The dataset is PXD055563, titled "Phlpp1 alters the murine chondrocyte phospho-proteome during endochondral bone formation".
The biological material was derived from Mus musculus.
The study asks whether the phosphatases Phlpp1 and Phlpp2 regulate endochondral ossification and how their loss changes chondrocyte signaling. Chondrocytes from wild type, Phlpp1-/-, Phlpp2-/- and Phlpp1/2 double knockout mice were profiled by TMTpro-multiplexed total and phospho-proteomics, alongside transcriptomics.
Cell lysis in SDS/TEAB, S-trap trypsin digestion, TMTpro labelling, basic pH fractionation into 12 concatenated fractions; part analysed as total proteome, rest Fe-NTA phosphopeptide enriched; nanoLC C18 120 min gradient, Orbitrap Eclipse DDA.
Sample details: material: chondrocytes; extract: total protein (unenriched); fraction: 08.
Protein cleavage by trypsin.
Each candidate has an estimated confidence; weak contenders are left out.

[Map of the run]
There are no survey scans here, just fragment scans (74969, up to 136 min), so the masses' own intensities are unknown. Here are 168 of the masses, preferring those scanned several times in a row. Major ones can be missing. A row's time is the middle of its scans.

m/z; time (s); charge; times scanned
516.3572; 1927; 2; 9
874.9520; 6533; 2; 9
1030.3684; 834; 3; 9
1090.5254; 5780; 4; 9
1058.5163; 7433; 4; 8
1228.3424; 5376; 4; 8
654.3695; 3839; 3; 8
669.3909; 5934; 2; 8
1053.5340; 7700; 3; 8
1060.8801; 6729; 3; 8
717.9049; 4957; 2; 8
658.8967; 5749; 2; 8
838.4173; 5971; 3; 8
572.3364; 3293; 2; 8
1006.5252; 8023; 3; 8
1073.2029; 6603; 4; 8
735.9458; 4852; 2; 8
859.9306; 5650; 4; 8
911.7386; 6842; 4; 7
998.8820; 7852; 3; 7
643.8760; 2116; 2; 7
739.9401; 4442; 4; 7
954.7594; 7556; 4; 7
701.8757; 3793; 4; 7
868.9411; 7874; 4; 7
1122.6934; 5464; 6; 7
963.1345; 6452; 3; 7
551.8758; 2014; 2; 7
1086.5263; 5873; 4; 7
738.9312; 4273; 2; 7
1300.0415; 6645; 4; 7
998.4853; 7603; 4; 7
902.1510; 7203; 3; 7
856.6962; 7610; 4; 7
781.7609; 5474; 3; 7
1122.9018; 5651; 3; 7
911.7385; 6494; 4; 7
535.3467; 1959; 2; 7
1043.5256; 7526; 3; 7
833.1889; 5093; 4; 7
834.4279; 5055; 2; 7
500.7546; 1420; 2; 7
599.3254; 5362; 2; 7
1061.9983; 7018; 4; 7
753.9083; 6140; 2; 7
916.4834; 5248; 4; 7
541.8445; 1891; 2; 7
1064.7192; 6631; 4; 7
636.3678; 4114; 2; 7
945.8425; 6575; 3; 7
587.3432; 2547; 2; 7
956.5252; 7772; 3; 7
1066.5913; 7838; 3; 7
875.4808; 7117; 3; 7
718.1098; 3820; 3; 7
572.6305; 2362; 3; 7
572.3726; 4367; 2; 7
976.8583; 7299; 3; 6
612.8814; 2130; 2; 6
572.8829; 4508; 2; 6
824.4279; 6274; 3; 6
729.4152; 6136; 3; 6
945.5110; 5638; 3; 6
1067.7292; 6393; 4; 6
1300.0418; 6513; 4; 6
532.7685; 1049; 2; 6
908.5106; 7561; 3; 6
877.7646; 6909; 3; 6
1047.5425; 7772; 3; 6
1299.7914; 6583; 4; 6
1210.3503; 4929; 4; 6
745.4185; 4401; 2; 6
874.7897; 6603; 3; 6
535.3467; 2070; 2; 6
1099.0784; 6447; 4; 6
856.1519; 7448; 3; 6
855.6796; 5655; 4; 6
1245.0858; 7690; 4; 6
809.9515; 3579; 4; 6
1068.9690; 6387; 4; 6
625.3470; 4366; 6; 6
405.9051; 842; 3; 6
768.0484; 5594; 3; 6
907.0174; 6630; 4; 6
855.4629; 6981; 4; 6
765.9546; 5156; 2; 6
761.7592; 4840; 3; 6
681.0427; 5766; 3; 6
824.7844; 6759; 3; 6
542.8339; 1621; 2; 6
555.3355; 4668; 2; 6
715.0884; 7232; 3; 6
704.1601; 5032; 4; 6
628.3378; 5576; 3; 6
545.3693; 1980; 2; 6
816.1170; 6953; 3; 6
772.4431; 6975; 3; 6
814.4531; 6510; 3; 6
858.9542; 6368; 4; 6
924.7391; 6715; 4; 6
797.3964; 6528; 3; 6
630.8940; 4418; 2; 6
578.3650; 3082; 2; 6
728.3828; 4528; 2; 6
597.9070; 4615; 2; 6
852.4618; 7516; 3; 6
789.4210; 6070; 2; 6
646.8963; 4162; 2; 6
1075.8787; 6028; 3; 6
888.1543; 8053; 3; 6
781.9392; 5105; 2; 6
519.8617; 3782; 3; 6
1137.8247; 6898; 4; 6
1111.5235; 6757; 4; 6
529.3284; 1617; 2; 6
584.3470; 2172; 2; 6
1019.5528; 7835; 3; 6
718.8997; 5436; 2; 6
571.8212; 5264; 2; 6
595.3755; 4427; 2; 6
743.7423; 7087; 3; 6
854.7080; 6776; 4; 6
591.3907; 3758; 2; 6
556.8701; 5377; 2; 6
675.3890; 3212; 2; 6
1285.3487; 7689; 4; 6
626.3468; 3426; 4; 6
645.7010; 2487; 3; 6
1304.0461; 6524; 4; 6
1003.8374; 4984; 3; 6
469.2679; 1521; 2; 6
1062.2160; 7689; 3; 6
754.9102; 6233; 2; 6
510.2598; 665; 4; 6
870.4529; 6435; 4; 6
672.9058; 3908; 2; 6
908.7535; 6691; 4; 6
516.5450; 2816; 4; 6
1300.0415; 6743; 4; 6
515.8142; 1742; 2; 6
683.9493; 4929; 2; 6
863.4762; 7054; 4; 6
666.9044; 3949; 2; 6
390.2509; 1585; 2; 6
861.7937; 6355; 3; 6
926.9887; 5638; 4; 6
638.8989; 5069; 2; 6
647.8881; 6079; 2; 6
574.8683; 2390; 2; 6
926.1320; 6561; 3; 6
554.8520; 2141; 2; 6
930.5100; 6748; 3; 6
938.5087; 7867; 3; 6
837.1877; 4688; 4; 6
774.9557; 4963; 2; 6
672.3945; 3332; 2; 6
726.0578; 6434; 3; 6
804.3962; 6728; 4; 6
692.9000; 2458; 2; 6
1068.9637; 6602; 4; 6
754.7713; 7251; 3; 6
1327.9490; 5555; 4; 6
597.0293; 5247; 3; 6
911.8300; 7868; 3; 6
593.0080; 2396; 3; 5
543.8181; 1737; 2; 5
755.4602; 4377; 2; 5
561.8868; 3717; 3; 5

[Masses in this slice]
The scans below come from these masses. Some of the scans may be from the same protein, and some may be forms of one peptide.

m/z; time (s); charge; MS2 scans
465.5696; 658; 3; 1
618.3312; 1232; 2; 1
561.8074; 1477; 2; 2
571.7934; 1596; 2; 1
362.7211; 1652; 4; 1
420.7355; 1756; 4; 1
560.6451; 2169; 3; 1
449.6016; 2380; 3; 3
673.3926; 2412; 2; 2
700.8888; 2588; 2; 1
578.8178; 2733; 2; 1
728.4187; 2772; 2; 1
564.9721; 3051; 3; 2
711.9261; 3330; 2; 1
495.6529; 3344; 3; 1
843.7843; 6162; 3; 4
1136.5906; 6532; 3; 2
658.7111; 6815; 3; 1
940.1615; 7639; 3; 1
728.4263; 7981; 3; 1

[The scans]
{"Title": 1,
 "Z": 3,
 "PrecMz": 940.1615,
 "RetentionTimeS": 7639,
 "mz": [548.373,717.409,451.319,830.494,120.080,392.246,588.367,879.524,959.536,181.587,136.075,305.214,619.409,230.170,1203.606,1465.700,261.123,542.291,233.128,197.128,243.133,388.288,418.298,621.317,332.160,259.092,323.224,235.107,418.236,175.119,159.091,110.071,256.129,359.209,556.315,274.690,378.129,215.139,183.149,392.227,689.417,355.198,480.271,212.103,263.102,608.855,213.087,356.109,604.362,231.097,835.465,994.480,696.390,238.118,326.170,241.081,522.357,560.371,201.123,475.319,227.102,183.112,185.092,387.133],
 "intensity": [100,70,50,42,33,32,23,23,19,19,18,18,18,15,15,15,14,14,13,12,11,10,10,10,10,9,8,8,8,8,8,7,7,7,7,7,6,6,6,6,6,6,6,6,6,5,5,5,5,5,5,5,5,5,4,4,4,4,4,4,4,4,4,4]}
Candidate: [+304.2071]-SPVELEEDFDVIFDPYAPK[+304.2071], 0.99
Ion assignments: 548.373 -> y2 | 717.409 -> b4 | 451.319 -> y1 | 830.494 -> b5 | 120.080 -> immonium F | 392.246 -> b1 | 588.367 -> b3 | 879.524 -> y5 | 959.536 -> b6 | 136.075 -> immonium Y | 305.214 -> whole tag | 619.409 -> y3 | 1203.606 -> b8 | 1465.700 -> b10 | 261.123 -> internal PY | 233.128 -> internal PY-CO | 197.128 -> internal PV | 243.133 -> internal EL | 332.160 -> internal PYA | 259.092 -> internal EE | 235.107 -> internal YA | 274.690 -> y2²⁺ | 378.129 -> internal DFD | 215.139 -> internal EL-CO | 689.417 -> a4 | 263.102 -> internal DF | 213.087 -> internal DP | 231.097 -> internal EE-CO | 326.170 -> internal PVE | 241.081 -> internal EE-H2O | 560.371 -> a3 | 185.092 -> internal DP-CO

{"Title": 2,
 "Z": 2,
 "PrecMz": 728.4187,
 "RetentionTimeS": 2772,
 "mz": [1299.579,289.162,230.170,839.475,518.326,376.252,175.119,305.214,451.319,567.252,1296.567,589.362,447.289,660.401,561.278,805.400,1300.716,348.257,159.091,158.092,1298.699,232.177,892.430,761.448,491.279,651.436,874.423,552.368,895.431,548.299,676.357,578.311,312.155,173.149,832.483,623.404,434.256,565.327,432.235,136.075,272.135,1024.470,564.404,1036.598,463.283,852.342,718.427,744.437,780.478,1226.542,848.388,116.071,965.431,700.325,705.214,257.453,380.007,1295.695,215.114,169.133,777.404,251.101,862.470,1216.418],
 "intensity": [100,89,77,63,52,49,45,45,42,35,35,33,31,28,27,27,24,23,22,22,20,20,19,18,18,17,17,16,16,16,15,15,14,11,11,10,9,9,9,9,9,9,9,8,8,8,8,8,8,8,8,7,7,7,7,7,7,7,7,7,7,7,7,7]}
Candidate: [+304.2071]-DAGQESIK[+304.2071], 0.99
Ion assignments: 305.214 -> whole tag | 451.319 -> y1 | 805.400 -> b5 | 892.430 -> b6 | 491.279 -> b2 | 651.436 -> y3 | 874.423 -> b6-H2O | 548.299 -> b3 | 676.357 -> b4 | 564.404 -> y2 | 1036.598 -> y7 | 463.283 -> a2 | 780.478 -> y4 | 777.404 -> a5
Looks chimeric with: [+304.2071]-AAAAATAATK[+304.2071], charge 2, m/z 727.94; its peaks: 447.289 -> b2 | 518.326 -> b3 | 552.368 -> y2 | 589.362 -> b4 | 623.404 -> y3 | 660.401 -> b5 | 761.448 -> b6 | 832.483 -> b7

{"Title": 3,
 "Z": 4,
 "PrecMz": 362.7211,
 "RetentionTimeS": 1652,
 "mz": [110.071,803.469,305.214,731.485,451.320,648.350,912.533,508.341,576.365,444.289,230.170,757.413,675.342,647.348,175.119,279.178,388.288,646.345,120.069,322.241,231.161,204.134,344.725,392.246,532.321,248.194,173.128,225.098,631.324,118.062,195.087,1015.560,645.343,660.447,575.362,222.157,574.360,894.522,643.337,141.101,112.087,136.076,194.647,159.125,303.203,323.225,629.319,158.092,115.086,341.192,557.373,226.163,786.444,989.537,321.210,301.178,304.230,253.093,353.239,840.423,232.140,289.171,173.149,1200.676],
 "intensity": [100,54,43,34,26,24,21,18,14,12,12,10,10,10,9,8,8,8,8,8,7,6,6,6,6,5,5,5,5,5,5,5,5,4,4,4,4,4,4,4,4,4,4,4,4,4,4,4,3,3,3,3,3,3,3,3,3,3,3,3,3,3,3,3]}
Candidate: [+304.2071]-RLNDHGK[+304.2071], 0.98
Ion assignments: 110.071 -> immonium H | 803.469 -> b4 | 305.214 -> whole tag | 451.320 -> y1 | 508.341 -> y2 | 231.161 -> b1²⁺ | 344.725 -> b3²⁺ | 660.447 -> a3 | 112.087 -> immonium R-NH3 | 557.373 -> b2-NH3 | 226.163 -> y1²⁺ | 786.444 -> b4-NH3

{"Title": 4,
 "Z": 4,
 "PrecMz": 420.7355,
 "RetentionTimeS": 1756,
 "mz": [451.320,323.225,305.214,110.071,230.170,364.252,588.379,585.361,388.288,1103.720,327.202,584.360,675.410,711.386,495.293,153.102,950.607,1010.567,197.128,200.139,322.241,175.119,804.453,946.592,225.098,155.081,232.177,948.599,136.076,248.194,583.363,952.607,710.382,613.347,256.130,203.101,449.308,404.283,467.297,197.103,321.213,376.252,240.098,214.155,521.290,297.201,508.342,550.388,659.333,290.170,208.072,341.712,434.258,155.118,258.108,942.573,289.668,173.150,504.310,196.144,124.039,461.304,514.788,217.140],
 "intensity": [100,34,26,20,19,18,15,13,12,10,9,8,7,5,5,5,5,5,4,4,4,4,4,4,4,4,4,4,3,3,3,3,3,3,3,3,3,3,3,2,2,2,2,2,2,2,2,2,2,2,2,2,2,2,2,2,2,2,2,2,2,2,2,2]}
Candidate: [+304.2071]-NSEQIESHK[+304.2071], 0.95
Ion assignments: 451.320 -> y1 | 305.214 -> whole tag | 110.071 -> immonium H | 588.379 -> y2 | 675.410 -> y3 | 804.453 -> y4 | 514.788 -> y6-NH3²⁺

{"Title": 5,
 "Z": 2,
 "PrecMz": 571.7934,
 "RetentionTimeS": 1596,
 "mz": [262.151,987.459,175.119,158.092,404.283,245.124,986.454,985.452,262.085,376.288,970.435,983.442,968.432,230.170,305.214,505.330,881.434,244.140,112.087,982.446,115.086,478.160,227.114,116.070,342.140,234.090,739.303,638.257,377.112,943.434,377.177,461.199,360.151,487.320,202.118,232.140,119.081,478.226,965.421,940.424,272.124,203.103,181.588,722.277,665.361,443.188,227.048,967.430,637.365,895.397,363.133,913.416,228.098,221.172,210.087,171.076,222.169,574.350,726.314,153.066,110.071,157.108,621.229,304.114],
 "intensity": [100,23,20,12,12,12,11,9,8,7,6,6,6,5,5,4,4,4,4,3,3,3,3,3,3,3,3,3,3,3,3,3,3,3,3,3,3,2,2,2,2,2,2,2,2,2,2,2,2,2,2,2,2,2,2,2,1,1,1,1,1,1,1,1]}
Candidate: [+304.2071]-VTC[+57.0215]TDSR, 0.99
Ion assignments: 262.151 -> y2 | 175.119 -> y1 | 158.092 -> y1-NH3 | 404.283 -> b1 | 245.124 -> y2-NH3 | 262.085 -> internal TC[+57.0215] | 376.288 -> a1 | 305.214 -> whole tag | 505.330 -> b2 | 881.434 -> b5 | 244.140 -> y2-H2O | 112.087 -> immonium R-NH3 | 478.160 -> internal TC[+57.0215]TD | 234.090 -> internal TC[+57.0215]-CO | 739.303 -> y6 | 638.257 -> y5 | 377.112 -> internal C[+57.0215]TD | 377.177 -> y3 | 461.199 -> y4-NH3 | 360.151 -> y3-NH3 | 487.320 -> b2-H2O | 478.226 -> y4 | 722.277 -> y6-NH3 | 665.361 -> b3 | 637.365 -> a3 | 363.133 -> internal TC[+57.0215]T | 157.108 -> y1-H2O | 621.229 -> y5-NH3 | 304.114 -> internal TDS

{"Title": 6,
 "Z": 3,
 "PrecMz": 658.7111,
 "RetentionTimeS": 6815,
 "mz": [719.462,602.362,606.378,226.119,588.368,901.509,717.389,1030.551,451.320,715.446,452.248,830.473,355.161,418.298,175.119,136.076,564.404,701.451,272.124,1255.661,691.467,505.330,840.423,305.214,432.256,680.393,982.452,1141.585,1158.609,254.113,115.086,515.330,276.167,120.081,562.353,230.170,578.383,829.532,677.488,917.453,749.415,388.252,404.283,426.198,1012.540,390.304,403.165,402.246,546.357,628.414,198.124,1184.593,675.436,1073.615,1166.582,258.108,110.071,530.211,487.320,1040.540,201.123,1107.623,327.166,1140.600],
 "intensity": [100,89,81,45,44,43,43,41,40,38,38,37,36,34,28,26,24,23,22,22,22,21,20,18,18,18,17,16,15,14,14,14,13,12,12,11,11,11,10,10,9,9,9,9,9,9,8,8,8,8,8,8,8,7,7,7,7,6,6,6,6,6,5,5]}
Candidate: [+304.2071]-LSTLPQEALDGLGSLR, 0.99
Ion assignments: 719.462 -> b4 | 602.362 -> y6 | 606.378 -> b3 | 226.119 -> internal PQ | 588.368 -> b3-H2O | 901.509 -> y9 | 717.389 -> y7 | 1030.551 -> y10 | 830.473 -> y8 | 355.161 -> internal PQE | 418.298 -> b1 | 175.119 -> y1 | 701.451 -> b4-H2O | 1255.661 -> y12 | 691.467 -> a4 | 505.330 -> b2 | 305.214 -> whole tag | 432.256 -> y4 | 1141.585 -> y11-NH3 | 1158.609 -> y11 | 578.383 -> a3 | 426.198 -> internal PQEA | 1012.540 -> y10-H2O | 390.304 -> a1 | 198.124 -> internal PQ-CO | 1073.615 -> b7 | 258.108 -> internal QE | 487.320 -> b2-H2O | 201.123 -> internal SL | 1140.600 -> y11-H2O
Looks chimeric with: [+304.2071]-VFEC[+57.0215]ISSGIILK[+304.2071], charge 3, m/z 658.72; its peaks: 451.320 -> y1 | 564.404 -> y2 | 677.488 -> y3 | 680.393 -> b3 | 840.423 -> b4 | 1040.540 -> b6 | 1184.593 -> b8

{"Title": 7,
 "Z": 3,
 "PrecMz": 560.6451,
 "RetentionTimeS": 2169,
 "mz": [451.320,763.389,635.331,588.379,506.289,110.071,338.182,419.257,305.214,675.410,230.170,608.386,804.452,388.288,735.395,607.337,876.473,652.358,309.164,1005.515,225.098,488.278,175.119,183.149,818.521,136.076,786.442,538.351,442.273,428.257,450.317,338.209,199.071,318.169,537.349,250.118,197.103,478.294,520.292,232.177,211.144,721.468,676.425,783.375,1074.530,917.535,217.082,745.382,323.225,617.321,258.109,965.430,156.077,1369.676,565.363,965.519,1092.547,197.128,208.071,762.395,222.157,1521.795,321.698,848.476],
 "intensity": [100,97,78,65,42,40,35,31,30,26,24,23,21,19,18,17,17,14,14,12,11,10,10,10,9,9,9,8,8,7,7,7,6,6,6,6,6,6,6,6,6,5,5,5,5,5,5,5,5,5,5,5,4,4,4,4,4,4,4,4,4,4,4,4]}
Same neutral mass as scan 4, at another charge, but 7 min later. Shared peaks include scan 4's y1, y2, y3 and y4.
Candidate: [+304.2071]-NSEQIESHK[+304.2071], 0.99
Ion assignments: 451.320 -> y1 | 763.389 -> b4 | 635.331 -> b3 | 588.379 -> y2 | 506.289 -> b2 | 110.071 -> immonium H | 419.257 -> b1 | 305.214 -> whole tag | 675.410 -> y3 | 804.452 -> y4 | 735.395 -> a4 | 607.337 -> a3 | 876.473 -> b5 | 1005.515 -> b6 | 225.098 -> internal SH | 488.278 -> b2-H2O | 786.442 -> y4-H2O | 338.209 -> y3²⁺ | 199.071 -> internal SE-H2O | 197.103 -> internal SH-CO | 478.294 -> a2 | 1074.530 -> b7-H2O | 917.535 -> y5 | 217.082 -> internal SE | 745.382 -> b4-H2O | 617.321 -> b3-H2O | 258.109 -> internal EQ | 1092.547 -> b7 | 848.476 -> a5

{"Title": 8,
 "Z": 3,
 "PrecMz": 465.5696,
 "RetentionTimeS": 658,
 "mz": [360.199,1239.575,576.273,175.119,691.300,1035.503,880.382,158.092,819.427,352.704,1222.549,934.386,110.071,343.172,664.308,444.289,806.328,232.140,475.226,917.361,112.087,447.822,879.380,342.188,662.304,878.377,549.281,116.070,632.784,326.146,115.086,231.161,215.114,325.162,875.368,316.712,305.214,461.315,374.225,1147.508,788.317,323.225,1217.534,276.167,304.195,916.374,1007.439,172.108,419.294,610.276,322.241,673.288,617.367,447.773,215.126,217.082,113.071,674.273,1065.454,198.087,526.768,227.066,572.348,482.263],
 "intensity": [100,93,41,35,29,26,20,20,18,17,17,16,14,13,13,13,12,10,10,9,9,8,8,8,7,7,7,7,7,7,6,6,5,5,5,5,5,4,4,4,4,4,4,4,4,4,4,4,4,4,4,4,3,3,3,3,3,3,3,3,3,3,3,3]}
Candidate: [+304.2071]-RQDDTDQGR, 0.99
Ion assignments: 360.199 -> y3 | 576.273 -> y5 | 175.119 -> y1 | 691.300 -> y6 | 1035.503 -> b6 | 158.092 -> y1-NH3 | 819.427 -> b4 | 352.704 -> b3²⁺ | 934.386 -> y8 | 343.172 -> y3-NH3 | 806.328 -> y7 | 232.140 -> y2 | 475.226 -> y4 | 917.361 -> y8-NH3 | 112.087 -> immonium R-NH3 | 342.188 -> y3-H2O | 231.161 -> b1²⁺ | 215.114 -> y2-NH3 | 305.214 -> whole tag | 461.315 -> b1 | 788.317 -> y7-H2O | 916.374 -> y8-H2O | 673.288 -> y6-H2O | 217.082 -> internal DT | 674.273 -> y6-NH3 | 572.348 -> b2-NH3

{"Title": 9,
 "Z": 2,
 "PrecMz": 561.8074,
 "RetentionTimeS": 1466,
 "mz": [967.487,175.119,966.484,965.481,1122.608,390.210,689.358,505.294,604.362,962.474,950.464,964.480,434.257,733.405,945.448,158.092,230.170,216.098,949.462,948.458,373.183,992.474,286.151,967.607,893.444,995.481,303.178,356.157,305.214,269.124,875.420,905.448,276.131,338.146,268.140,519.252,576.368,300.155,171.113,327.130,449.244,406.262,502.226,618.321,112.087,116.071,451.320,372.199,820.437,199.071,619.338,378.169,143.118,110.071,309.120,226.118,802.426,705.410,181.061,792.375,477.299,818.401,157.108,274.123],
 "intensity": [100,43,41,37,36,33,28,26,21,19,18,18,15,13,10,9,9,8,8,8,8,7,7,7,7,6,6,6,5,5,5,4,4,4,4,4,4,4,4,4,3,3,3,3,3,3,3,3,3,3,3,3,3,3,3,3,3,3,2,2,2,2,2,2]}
Candidate: [+304.2071]-EAVESQR, 0.99
Ion assignments: 175.119 -> y1 | 1122.608 -> parent | 390.210 -> y3 | 689.358 -> y6 | 505.294 -> b2 | 604.362 -> b3 | 434.257 -> b1 | 733.405 -> b4 | 158.092 -> y1-NH3 | 373.183 -> y3-NH3 | 286.151 -> y2-NH3 | 303.178 -> y2 | 305.214 -> whole tag | 519.252 -> y4 | 576.368 -> a3 | 300.155 -> internal AVE | 406.262 -> a1 | 502.226 -> y4-NH3 | 618.321 -> y5 | 112.087 -> immonium R-NH3 | 372.199 -> y3-H2O | 820.437 -> b5 | 802.426 -> b5-H2O | 705.410 -> a4 | 477.299 -> a2 | 157.108 -> y1-H2O

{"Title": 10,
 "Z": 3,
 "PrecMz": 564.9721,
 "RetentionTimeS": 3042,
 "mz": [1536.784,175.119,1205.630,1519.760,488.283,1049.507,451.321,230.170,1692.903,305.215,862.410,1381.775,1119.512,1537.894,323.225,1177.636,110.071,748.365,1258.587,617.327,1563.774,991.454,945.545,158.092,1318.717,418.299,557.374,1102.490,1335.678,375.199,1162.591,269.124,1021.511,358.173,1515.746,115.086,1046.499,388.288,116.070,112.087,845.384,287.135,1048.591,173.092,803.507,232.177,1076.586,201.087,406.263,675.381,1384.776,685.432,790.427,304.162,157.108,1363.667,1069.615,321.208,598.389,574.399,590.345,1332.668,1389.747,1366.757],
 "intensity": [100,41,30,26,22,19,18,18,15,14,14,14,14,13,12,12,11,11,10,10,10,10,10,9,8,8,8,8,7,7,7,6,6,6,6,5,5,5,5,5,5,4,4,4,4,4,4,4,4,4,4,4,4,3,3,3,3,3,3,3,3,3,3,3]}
Candidate: [+304.2071]-LRQENMELAER, 0.99
Ion assignments: 175.119 -> y1 | 1205.630 -> b7 | 488.283 -> y4 | 1692.903 -> parent | 305.215 -> whole tag | 862.410 -> y7 | 1119.512 -> y9 | 1177.636 -> a7 | 748.365 -> y6 | 1258.587 -> y10-NH3 | 617.327 -> y5 | 991.454 -> y8 | 945.545 -> b5 | 158.092 -> y1-NH3 | 1318.717 -> b8 | 418.299 -> b1 | 557.374 -> b2-NH3 | 1102.490 -> y9-NH3 | 375.199 -> y3 | 358.173 -> y3-NH3 | 112.087 -> immonium R-NH3 | 845.384 -> y7-NH3 | 287.135 -> y2-NH3 | 1048.591 -> a6 | 1076.586 -> b6 | 685.432 -> b3-NH3 | 304.162 -> y2 | 157.108 -> y1-H2O | 574.399 -> b2 | 1389.747 -> b9

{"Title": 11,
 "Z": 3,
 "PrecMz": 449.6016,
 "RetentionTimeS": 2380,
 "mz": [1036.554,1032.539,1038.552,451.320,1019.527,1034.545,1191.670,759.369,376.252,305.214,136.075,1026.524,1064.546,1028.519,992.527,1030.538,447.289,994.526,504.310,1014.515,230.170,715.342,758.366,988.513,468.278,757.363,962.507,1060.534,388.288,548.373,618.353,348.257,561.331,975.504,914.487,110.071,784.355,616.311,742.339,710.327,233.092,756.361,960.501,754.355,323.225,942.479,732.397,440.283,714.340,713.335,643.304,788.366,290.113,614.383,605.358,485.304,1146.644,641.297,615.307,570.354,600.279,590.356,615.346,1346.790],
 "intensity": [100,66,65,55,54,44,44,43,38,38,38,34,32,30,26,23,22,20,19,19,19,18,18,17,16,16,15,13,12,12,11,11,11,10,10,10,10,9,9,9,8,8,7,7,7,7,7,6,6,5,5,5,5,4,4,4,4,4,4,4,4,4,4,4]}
Candidate: [+304.2071]-AAGGGNYK[+304.2071] picked at isotope +1, 0.90
Ion assignments: 451.320 -> y1 | 376.252 -> b1 | 305.214 -> whole tag | 136.075 -> immonium Y | 447.289 -> b2 | 504.310 -> b3 | 618.353 -> b5 | 348.257 -> a1 | 561.331 -> b4 | 732.397 -> b6 | 614.383 -> y2 | 590.356 -> a5

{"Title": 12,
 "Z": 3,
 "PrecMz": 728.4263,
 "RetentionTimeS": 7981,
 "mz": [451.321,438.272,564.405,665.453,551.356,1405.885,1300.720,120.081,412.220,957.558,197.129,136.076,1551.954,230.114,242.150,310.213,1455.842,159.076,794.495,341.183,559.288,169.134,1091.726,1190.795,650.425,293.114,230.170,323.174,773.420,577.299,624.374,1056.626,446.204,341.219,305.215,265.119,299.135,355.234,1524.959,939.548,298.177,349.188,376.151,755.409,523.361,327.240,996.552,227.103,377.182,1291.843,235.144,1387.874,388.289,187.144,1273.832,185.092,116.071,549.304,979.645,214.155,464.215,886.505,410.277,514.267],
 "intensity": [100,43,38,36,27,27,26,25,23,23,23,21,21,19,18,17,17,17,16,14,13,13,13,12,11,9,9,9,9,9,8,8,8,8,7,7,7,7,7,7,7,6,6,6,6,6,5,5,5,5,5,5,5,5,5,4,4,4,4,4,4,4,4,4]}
Candidate: TGAFSIPVIQIVYETLK[+304.2071], 0.99
Ion assignments: 451.321 -> y1 | 438.272 -> internal PVIQ | 564.405 -> y2 | 665.453 -> y3 | 551.356 -> internal PVIQI | 120.081 -> immonium F | 957.558 -> y5 | 197.129 -> internal PV | 136.076 -> immonium Y | 230.114 -> b3 | 242.150 -> internal IQ | 310.213 -> internal IPV | 159.076 -> b2 | 794.495 -> y4 | 559.288 -> b6-H2O | 169.134 -> internal PV-CO | 650.425 -> internal PVIQIV | 293.114 -> internal YE | 773.420 -> b8 | 577.299 -> b6 | 1056.626 -> y6 | 446.204 -> b5-H2O | 341.219 -> internal VIQ | 305.215 -> whole tag | 265.119 -> internal YE-CO | 355.234 -> internal IQI | 939.548 -> y5-H2O | 298.177 -> internal SIP | 349.188 -> a4 | 755.409 -> b8-H2O | 996.552 -> b10-H2O | 377.182 -> b4 | 549.304 -> a6 | 214.155 -> internal IQ-CO | 464.215 -> b5 | 886.505 -> b9

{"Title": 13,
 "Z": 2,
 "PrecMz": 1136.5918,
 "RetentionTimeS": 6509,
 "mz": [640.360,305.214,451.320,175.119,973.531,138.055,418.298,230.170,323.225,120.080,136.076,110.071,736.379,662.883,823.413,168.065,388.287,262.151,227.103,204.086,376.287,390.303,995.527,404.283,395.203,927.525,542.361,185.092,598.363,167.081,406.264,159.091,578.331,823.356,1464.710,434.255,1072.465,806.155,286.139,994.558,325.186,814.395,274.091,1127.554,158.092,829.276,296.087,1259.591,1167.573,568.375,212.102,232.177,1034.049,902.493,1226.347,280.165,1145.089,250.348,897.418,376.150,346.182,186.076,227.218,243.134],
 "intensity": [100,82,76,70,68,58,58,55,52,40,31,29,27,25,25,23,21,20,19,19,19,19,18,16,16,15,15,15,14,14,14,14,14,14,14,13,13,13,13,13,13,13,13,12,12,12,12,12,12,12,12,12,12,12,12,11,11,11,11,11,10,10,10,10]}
Candidate: no peptide assigned

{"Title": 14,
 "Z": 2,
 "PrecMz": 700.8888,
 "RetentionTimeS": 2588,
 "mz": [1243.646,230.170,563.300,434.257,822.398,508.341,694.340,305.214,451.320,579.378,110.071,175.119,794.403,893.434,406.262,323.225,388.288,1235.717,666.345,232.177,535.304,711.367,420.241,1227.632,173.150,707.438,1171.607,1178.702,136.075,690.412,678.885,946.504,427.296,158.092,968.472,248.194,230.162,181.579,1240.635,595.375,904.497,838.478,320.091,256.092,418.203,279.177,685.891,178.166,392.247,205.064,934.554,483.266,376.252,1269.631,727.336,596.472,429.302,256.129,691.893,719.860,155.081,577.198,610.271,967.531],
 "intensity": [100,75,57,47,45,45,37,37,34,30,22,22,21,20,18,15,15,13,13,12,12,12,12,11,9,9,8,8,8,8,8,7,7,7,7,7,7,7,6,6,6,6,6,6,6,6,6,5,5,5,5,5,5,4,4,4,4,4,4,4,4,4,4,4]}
Candidate: [+304.2071]-EEMQAGK[+304.2071], 0.99
Ion assignments: 563.300 -> b2 | 434.257 -> b1 | 822.398 -> b4 | 508.341 -> y2 | 694.340 -> b3 | 305.214 -> whole tag | 451.320 -> y1 | 579.378 -> y3 | 794.403 -> a4 | 893.434 -> b5 | 406.262 -> a1 | 666.345 -> a3 | 535.304 -> a2 | 707.438 -> y4 | 690.412 -> y4-NH3 | 838.478 -> y5

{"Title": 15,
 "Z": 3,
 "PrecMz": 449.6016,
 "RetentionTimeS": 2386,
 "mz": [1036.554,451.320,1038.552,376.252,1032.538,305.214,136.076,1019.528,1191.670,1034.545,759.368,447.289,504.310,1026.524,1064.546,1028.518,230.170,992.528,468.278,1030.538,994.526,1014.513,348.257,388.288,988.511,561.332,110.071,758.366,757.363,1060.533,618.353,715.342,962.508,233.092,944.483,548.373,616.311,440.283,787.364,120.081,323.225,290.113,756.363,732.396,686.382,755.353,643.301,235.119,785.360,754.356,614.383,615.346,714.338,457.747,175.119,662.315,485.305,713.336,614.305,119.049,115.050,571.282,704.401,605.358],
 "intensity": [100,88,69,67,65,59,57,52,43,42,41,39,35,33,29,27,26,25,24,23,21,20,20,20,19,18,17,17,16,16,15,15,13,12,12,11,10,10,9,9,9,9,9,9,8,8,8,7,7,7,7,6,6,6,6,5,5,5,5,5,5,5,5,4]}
Candidate: [+304.2071]-AAGGGNYK[+304.2071] picked at isotope +1, 0.90
Ion assignments: 451.320 -> y1 | 376.252 -> b1 | 305.214 -> whole tag | 136.076 -> immonium Y | 447.289 -> b2 | 504.310 -> b3 | 348.257 -> a1 | 561.332 -> b4 | 618.353 -> b5 | 732.396 -> b6 | 614.383 -> y2 | 704.401 -> a6

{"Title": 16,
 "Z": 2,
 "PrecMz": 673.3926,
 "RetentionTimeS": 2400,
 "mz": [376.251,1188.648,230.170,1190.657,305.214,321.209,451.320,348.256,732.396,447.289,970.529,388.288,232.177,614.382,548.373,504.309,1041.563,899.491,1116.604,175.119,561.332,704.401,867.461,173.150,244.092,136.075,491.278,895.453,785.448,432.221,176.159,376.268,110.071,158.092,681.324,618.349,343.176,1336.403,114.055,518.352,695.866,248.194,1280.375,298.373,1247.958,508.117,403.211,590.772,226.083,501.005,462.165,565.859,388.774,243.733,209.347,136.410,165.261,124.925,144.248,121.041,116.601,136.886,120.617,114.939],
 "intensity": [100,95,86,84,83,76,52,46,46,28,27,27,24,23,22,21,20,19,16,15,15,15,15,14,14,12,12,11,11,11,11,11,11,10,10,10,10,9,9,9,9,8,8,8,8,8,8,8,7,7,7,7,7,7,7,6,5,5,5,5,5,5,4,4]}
Candidate: [+304.2071]-AAGGGNYK[+304.2071], 0.99
Ion assignments: 376.251 -> b1 | 305.214 -> whole tag | 451.320 -> y1 | 348.256 -> a1 | 732.396 -> b6 | 447.289 -> b2 | 970.529 -> y7 | 614.382 -> y2 | 504.309 -> b3 | 899.491 -> y6 | 561.332 -> b4 | 704.401 -> a6 | 867.461 -> a7 | 136.075 -> immonium Y | 895.453 -> b7 | 785.448 -> y4 | 618.349 -> b5

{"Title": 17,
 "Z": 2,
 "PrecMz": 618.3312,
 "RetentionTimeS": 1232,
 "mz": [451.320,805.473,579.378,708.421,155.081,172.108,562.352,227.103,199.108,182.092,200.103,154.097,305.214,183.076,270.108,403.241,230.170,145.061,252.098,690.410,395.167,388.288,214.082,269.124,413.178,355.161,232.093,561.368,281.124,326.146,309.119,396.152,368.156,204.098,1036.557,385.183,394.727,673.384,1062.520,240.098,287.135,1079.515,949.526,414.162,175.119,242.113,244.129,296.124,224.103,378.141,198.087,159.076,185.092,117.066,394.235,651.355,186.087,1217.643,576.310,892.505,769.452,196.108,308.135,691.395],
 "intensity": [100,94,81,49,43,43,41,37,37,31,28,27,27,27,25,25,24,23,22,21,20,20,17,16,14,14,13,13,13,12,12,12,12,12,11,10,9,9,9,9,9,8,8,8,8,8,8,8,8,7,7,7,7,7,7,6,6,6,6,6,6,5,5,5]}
Candidate: QASGSPEQK[+304.2071], 0.99
Ion assignments: 451.320 -> y1 | 805.473 -> y4 | 579.378 -> y2 | 708.421 -> y3 | 172.108 -> a2 | 562.352 -> y2-NH3 | 227.103 -> internal PE | 199.108 -> internal PE-CO | 182.092 -> b2-H2O | 200.103 -> b2 | 305.214 -> whole tag | 183.076 -> b2-NH3 | 270.108 -> b3-NH3 | 403.241 -> y4²⁺ | 145.061 -> internal SG | 690.410 -> y3-H2O | 214.082 -> internal SGS-H2O | 269.124 -> b3-H2O | 413.178 -> b5-H2O | 355.161 -> internal PEQ | 232.093 -> internal SGS | 561.368 -> y2-H2O | 326.146 -> b4-H2O | 1036.557 -> y7 | 394.727 -> y4-NH3²⁺ | 287.135 -> b3 | 949.526 -> y6 | 414.162 -> b5-NH3 | 242.113 -> internal GSP | 224.103 -> internal GSP-H2O | 159.076 -> internal AS | 185.092 -> internal SP | 117.066 -> internal SG-CO | 394.235 -> y4-H2O²⁺ | 892.505 -> y5 | 691.395 -> y3-NH3

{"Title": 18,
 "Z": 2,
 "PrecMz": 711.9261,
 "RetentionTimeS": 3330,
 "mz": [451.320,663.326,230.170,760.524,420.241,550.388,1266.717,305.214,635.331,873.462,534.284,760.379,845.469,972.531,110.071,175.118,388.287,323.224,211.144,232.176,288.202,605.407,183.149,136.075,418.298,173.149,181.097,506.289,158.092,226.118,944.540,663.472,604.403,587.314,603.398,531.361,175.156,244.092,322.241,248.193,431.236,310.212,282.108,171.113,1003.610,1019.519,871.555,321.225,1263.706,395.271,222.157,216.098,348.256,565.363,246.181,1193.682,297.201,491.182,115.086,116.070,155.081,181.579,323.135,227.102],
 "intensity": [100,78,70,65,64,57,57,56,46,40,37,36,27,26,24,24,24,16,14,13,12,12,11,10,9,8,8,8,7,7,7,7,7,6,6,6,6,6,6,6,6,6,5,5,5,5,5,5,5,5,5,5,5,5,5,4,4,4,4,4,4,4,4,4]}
Candidate: [+304.2071]-DNEPIVK[+304.2071], 0.99
Ion assignments: 451.320 -> y1 | 663.326 -> b3 | 760.524 -> y4 | 420.241 -> b1 | 550.388 -> y2 | 305.214 -> whole tag | 635.331 -> a3 | 873.462 -> b5 | 534.284 -> b2 | 760.379 -> b4 | 845.469 -> a5 | 972.531 -> b6 | 211.144 -> internal PI | 183.149 -> internal PI-CO | 506.289 -> a2 | 944.540 -> a6 | 663.472 -> y3 | 244.092 -> internal NE | 310.212 -> internal PIV | 1003.610 -> y6 | 871.555 -> y5-H2O | 216.098 -> internal NE-CO | 227.102 -> internal EP

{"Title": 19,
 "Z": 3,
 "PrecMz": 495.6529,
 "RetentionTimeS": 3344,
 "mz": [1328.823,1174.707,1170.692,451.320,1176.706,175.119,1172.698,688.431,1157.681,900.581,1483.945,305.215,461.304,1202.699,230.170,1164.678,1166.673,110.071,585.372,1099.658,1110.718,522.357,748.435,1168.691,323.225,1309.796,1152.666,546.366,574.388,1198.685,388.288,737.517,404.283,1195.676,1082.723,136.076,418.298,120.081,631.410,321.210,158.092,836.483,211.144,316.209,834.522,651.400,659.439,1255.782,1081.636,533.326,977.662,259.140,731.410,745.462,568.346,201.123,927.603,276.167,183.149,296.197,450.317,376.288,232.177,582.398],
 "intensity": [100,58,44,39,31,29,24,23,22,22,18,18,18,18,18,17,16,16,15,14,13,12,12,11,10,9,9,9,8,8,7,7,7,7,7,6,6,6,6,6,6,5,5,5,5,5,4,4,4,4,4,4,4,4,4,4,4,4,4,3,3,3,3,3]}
Candidate: [+304.2071]-K[+304.2071]YPLVTR, 0.99
Ion assignments: 175.119 -> y1 | 900.581 -> b2 | 305.215 -> whole tag | 585.372 -> y5 | 1110.718 -> b4 | 748.435 -> y6 | 737.517 -> b1 | 1082.723 -> a4 | 136.076 -> immonium Y | 158.092 -> y1-NH3 | 259.140 -> y2-NH3 | 731.410 -> y6-NH3 | 568.346 -> y5-NH3 | 276.167 -> y2

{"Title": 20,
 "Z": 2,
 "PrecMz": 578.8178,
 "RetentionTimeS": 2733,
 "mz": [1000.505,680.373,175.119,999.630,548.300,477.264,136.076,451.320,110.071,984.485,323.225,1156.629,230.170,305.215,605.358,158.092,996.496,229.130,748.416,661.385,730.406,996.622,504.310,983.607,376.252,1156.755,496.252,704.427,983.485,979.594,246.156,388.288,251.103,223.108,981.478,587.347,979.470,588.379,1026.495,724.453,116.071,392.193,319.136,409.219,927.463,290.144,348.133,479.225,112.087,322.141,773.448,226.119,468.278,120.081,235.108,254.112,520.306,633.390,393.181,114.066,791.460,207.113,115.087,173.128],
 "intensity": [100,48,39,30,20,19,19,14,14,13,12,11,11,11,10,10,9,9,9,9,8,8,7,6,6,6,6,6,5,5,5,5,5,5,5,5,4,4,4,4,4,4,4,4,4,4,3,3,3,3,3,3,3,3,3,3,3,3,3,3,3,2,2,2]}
Candidate: [+304.2071]-GDAISYAR, 0.99
Ion assignments: 680.373 -> y6 | 175.119 -> y1 | 548.300 -> b3 | 477.264 -> b2 | 136.076 -> immonium Y | 1156.629 -> parent | 305.215 -> whole tag | 158.092 -> y1-NH3 | 229.130 -> y2-NH3 | 748.416 -> b5 | 661.385 -> b4 | 730.406 -> b5-H2O | 496.252 -> y4 | 246.156 -> y2 | 392.193 -> y3-NH3 | 409.219 -> y3 | 479.225 -> y4-NH3 | 112.087 -> immonium R-NH3 | 322.141 -> internal SYA | 520.306 -> a3 | 633.390 -> a4

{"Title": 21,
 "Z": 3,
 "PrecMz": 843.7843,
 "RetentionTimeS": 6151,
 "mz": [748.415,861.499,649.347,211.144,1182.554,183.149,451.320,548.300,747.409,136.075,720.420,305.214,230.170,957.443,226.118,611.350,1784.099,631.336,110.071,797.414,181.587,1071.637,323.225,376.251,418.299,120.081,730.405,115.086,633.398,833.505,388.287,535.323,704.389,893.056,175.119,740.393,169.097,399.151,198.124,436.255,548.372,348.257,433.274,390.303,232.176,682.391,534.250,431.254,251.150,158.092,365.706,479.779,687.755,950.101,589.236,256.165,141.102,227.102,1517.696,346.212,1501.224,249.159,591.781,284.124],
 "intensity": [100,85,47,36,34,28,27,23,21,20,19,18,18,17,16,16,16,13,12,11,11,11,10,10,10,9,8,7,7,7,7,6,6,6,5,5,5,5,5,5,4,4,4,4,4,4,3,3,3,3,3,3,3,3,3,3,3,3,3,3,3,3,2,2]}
Candidate: [+304.2071]-AGDTVIPLYIPQC[+57.0215]GEC[+57.0215]K[+304.2071], 0.99
Ion assignments: 748.415 -> b5 | 861.499 -> b6 | 649.347 -> b4 | 211.144 -> internal IP | 1182.554 -> y7 | 183.149 -> internal IP-CO | 451.320 -> y1 | 548.300 -> b3 | 136.075 -> immonium Y | 720.420 -> a5 | 305.214 -> whole tag | 957.443 -> y5 | 226.118 -> internal PQ | 611.350 -> y2 | 631.336 -> b4-H2O | 797.414 -> y4 | 1071.637 -> b8 | 376.251 -> b1 | 730.405 -> b5-H2O | 833.505 -> a6 | 740.393 -> y3 | 198.124 -> internal PQ-CO | 348.257 -> a1 | 433.274 -> b2 | 534.250 -> y6-H2O²⁺ | 591.781 -> y7²⁺

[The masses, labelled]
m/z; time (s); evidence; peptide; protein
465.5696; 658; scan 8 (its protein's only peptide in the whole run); [+304.2071]-RQDDTDQGR; Pja2 (rests on one peptide)
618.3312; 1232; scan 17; QASGSPEQK[+304.2071]; Lrrfip1
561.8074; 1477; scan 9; [+304.2071]-EAVESQR; Txlna
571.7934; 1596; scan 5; [+304.2071]-VTC[+57.0215]TDSR; Lrrfip1
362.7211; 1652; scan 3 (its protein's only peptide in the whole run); [+304.2071]-RLNDHGK[+304.2071]; Epn1 (or a close relative) (rests on one peptide)
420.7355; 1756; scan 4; [+304.2071]-NSEQIESHK[+304.2071]; Lrrfip1
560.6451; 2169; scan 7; [+304.2071]-NSEQIESHK[+304.2071]; Lrrfip1
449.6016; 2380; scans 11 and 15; [+304.2071]-AAGGGNYK[+304.2071] picked at isotope +1; Ddx1
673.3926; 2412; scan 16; [+304.2071]-AAGGGNYK[+304.2071]; Ddx1
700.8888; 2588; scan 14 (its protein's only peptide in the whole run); [+304.2071]-EEMQAGK[+304.2071]; Cnot4 (rests on one peptide)
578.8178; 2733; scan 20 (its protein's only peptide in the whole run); [+304.2071]-GDAISYAR; Cacfd1 (rests on one peptide)
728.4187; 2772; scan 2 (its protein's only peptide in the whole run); [+304.2071]-DAGQESIK[+304.2071]; Chsy3 (rests on one peptide)
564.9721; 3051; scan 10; [+304.2071]-LRQENMELAER; Txlna
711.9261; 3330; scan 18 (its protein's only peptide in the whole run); [+304.2071]-DNEPIVK[+304.2071]; Cdk17 (rests on one peptide)
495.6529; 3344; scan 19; [+304.2071]-K[+304.2071]YPLVTR; Agl
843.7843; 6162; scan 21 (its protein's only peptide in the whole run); [+304.2071]-AGDTVIPLYIPQC[+57.0215]GEC[+57.0215]K[+304.2071]; Adh5 (rests on one peptide)
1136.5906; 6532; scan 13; no label; -
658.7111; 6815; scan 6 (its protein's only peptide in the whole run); [+304.2071]-LSTLPQEALDGLGSLR; Chadl (rests on one peptide)
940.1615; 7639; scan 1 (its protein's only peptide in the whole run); [+304.2071]-SPVELEEDFDVIFDPYAPK[+304.2071]; Svil (rests on one peptide)
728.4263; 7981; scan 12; TGAFSIPVIQIVYETLK[+304.2071]; Ddx1

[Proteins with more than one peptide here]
- Scans 4, 5, 7 and 17: 3 peptides of Leucine-rich repeat flightless-interacting protein 1 (Lrrfip1, Q3UZ39). These scans cover residues 328-336, 395-401 and 601-609 of its 729 residues.
- Scans 9 and 10: 2 peptides of Alpha-taxilin (Txlna, Q6PAM1). These scans cover residues 298-308 and 365-371 of its 554 residues.
- Scans 11, 12, 15 and 16: 2 peptides of ATP-dependent RNA helicase DDX1 (Ddx1, Q91VR5). These scans cover residues 53-69 and 695-702 of its 740 residues.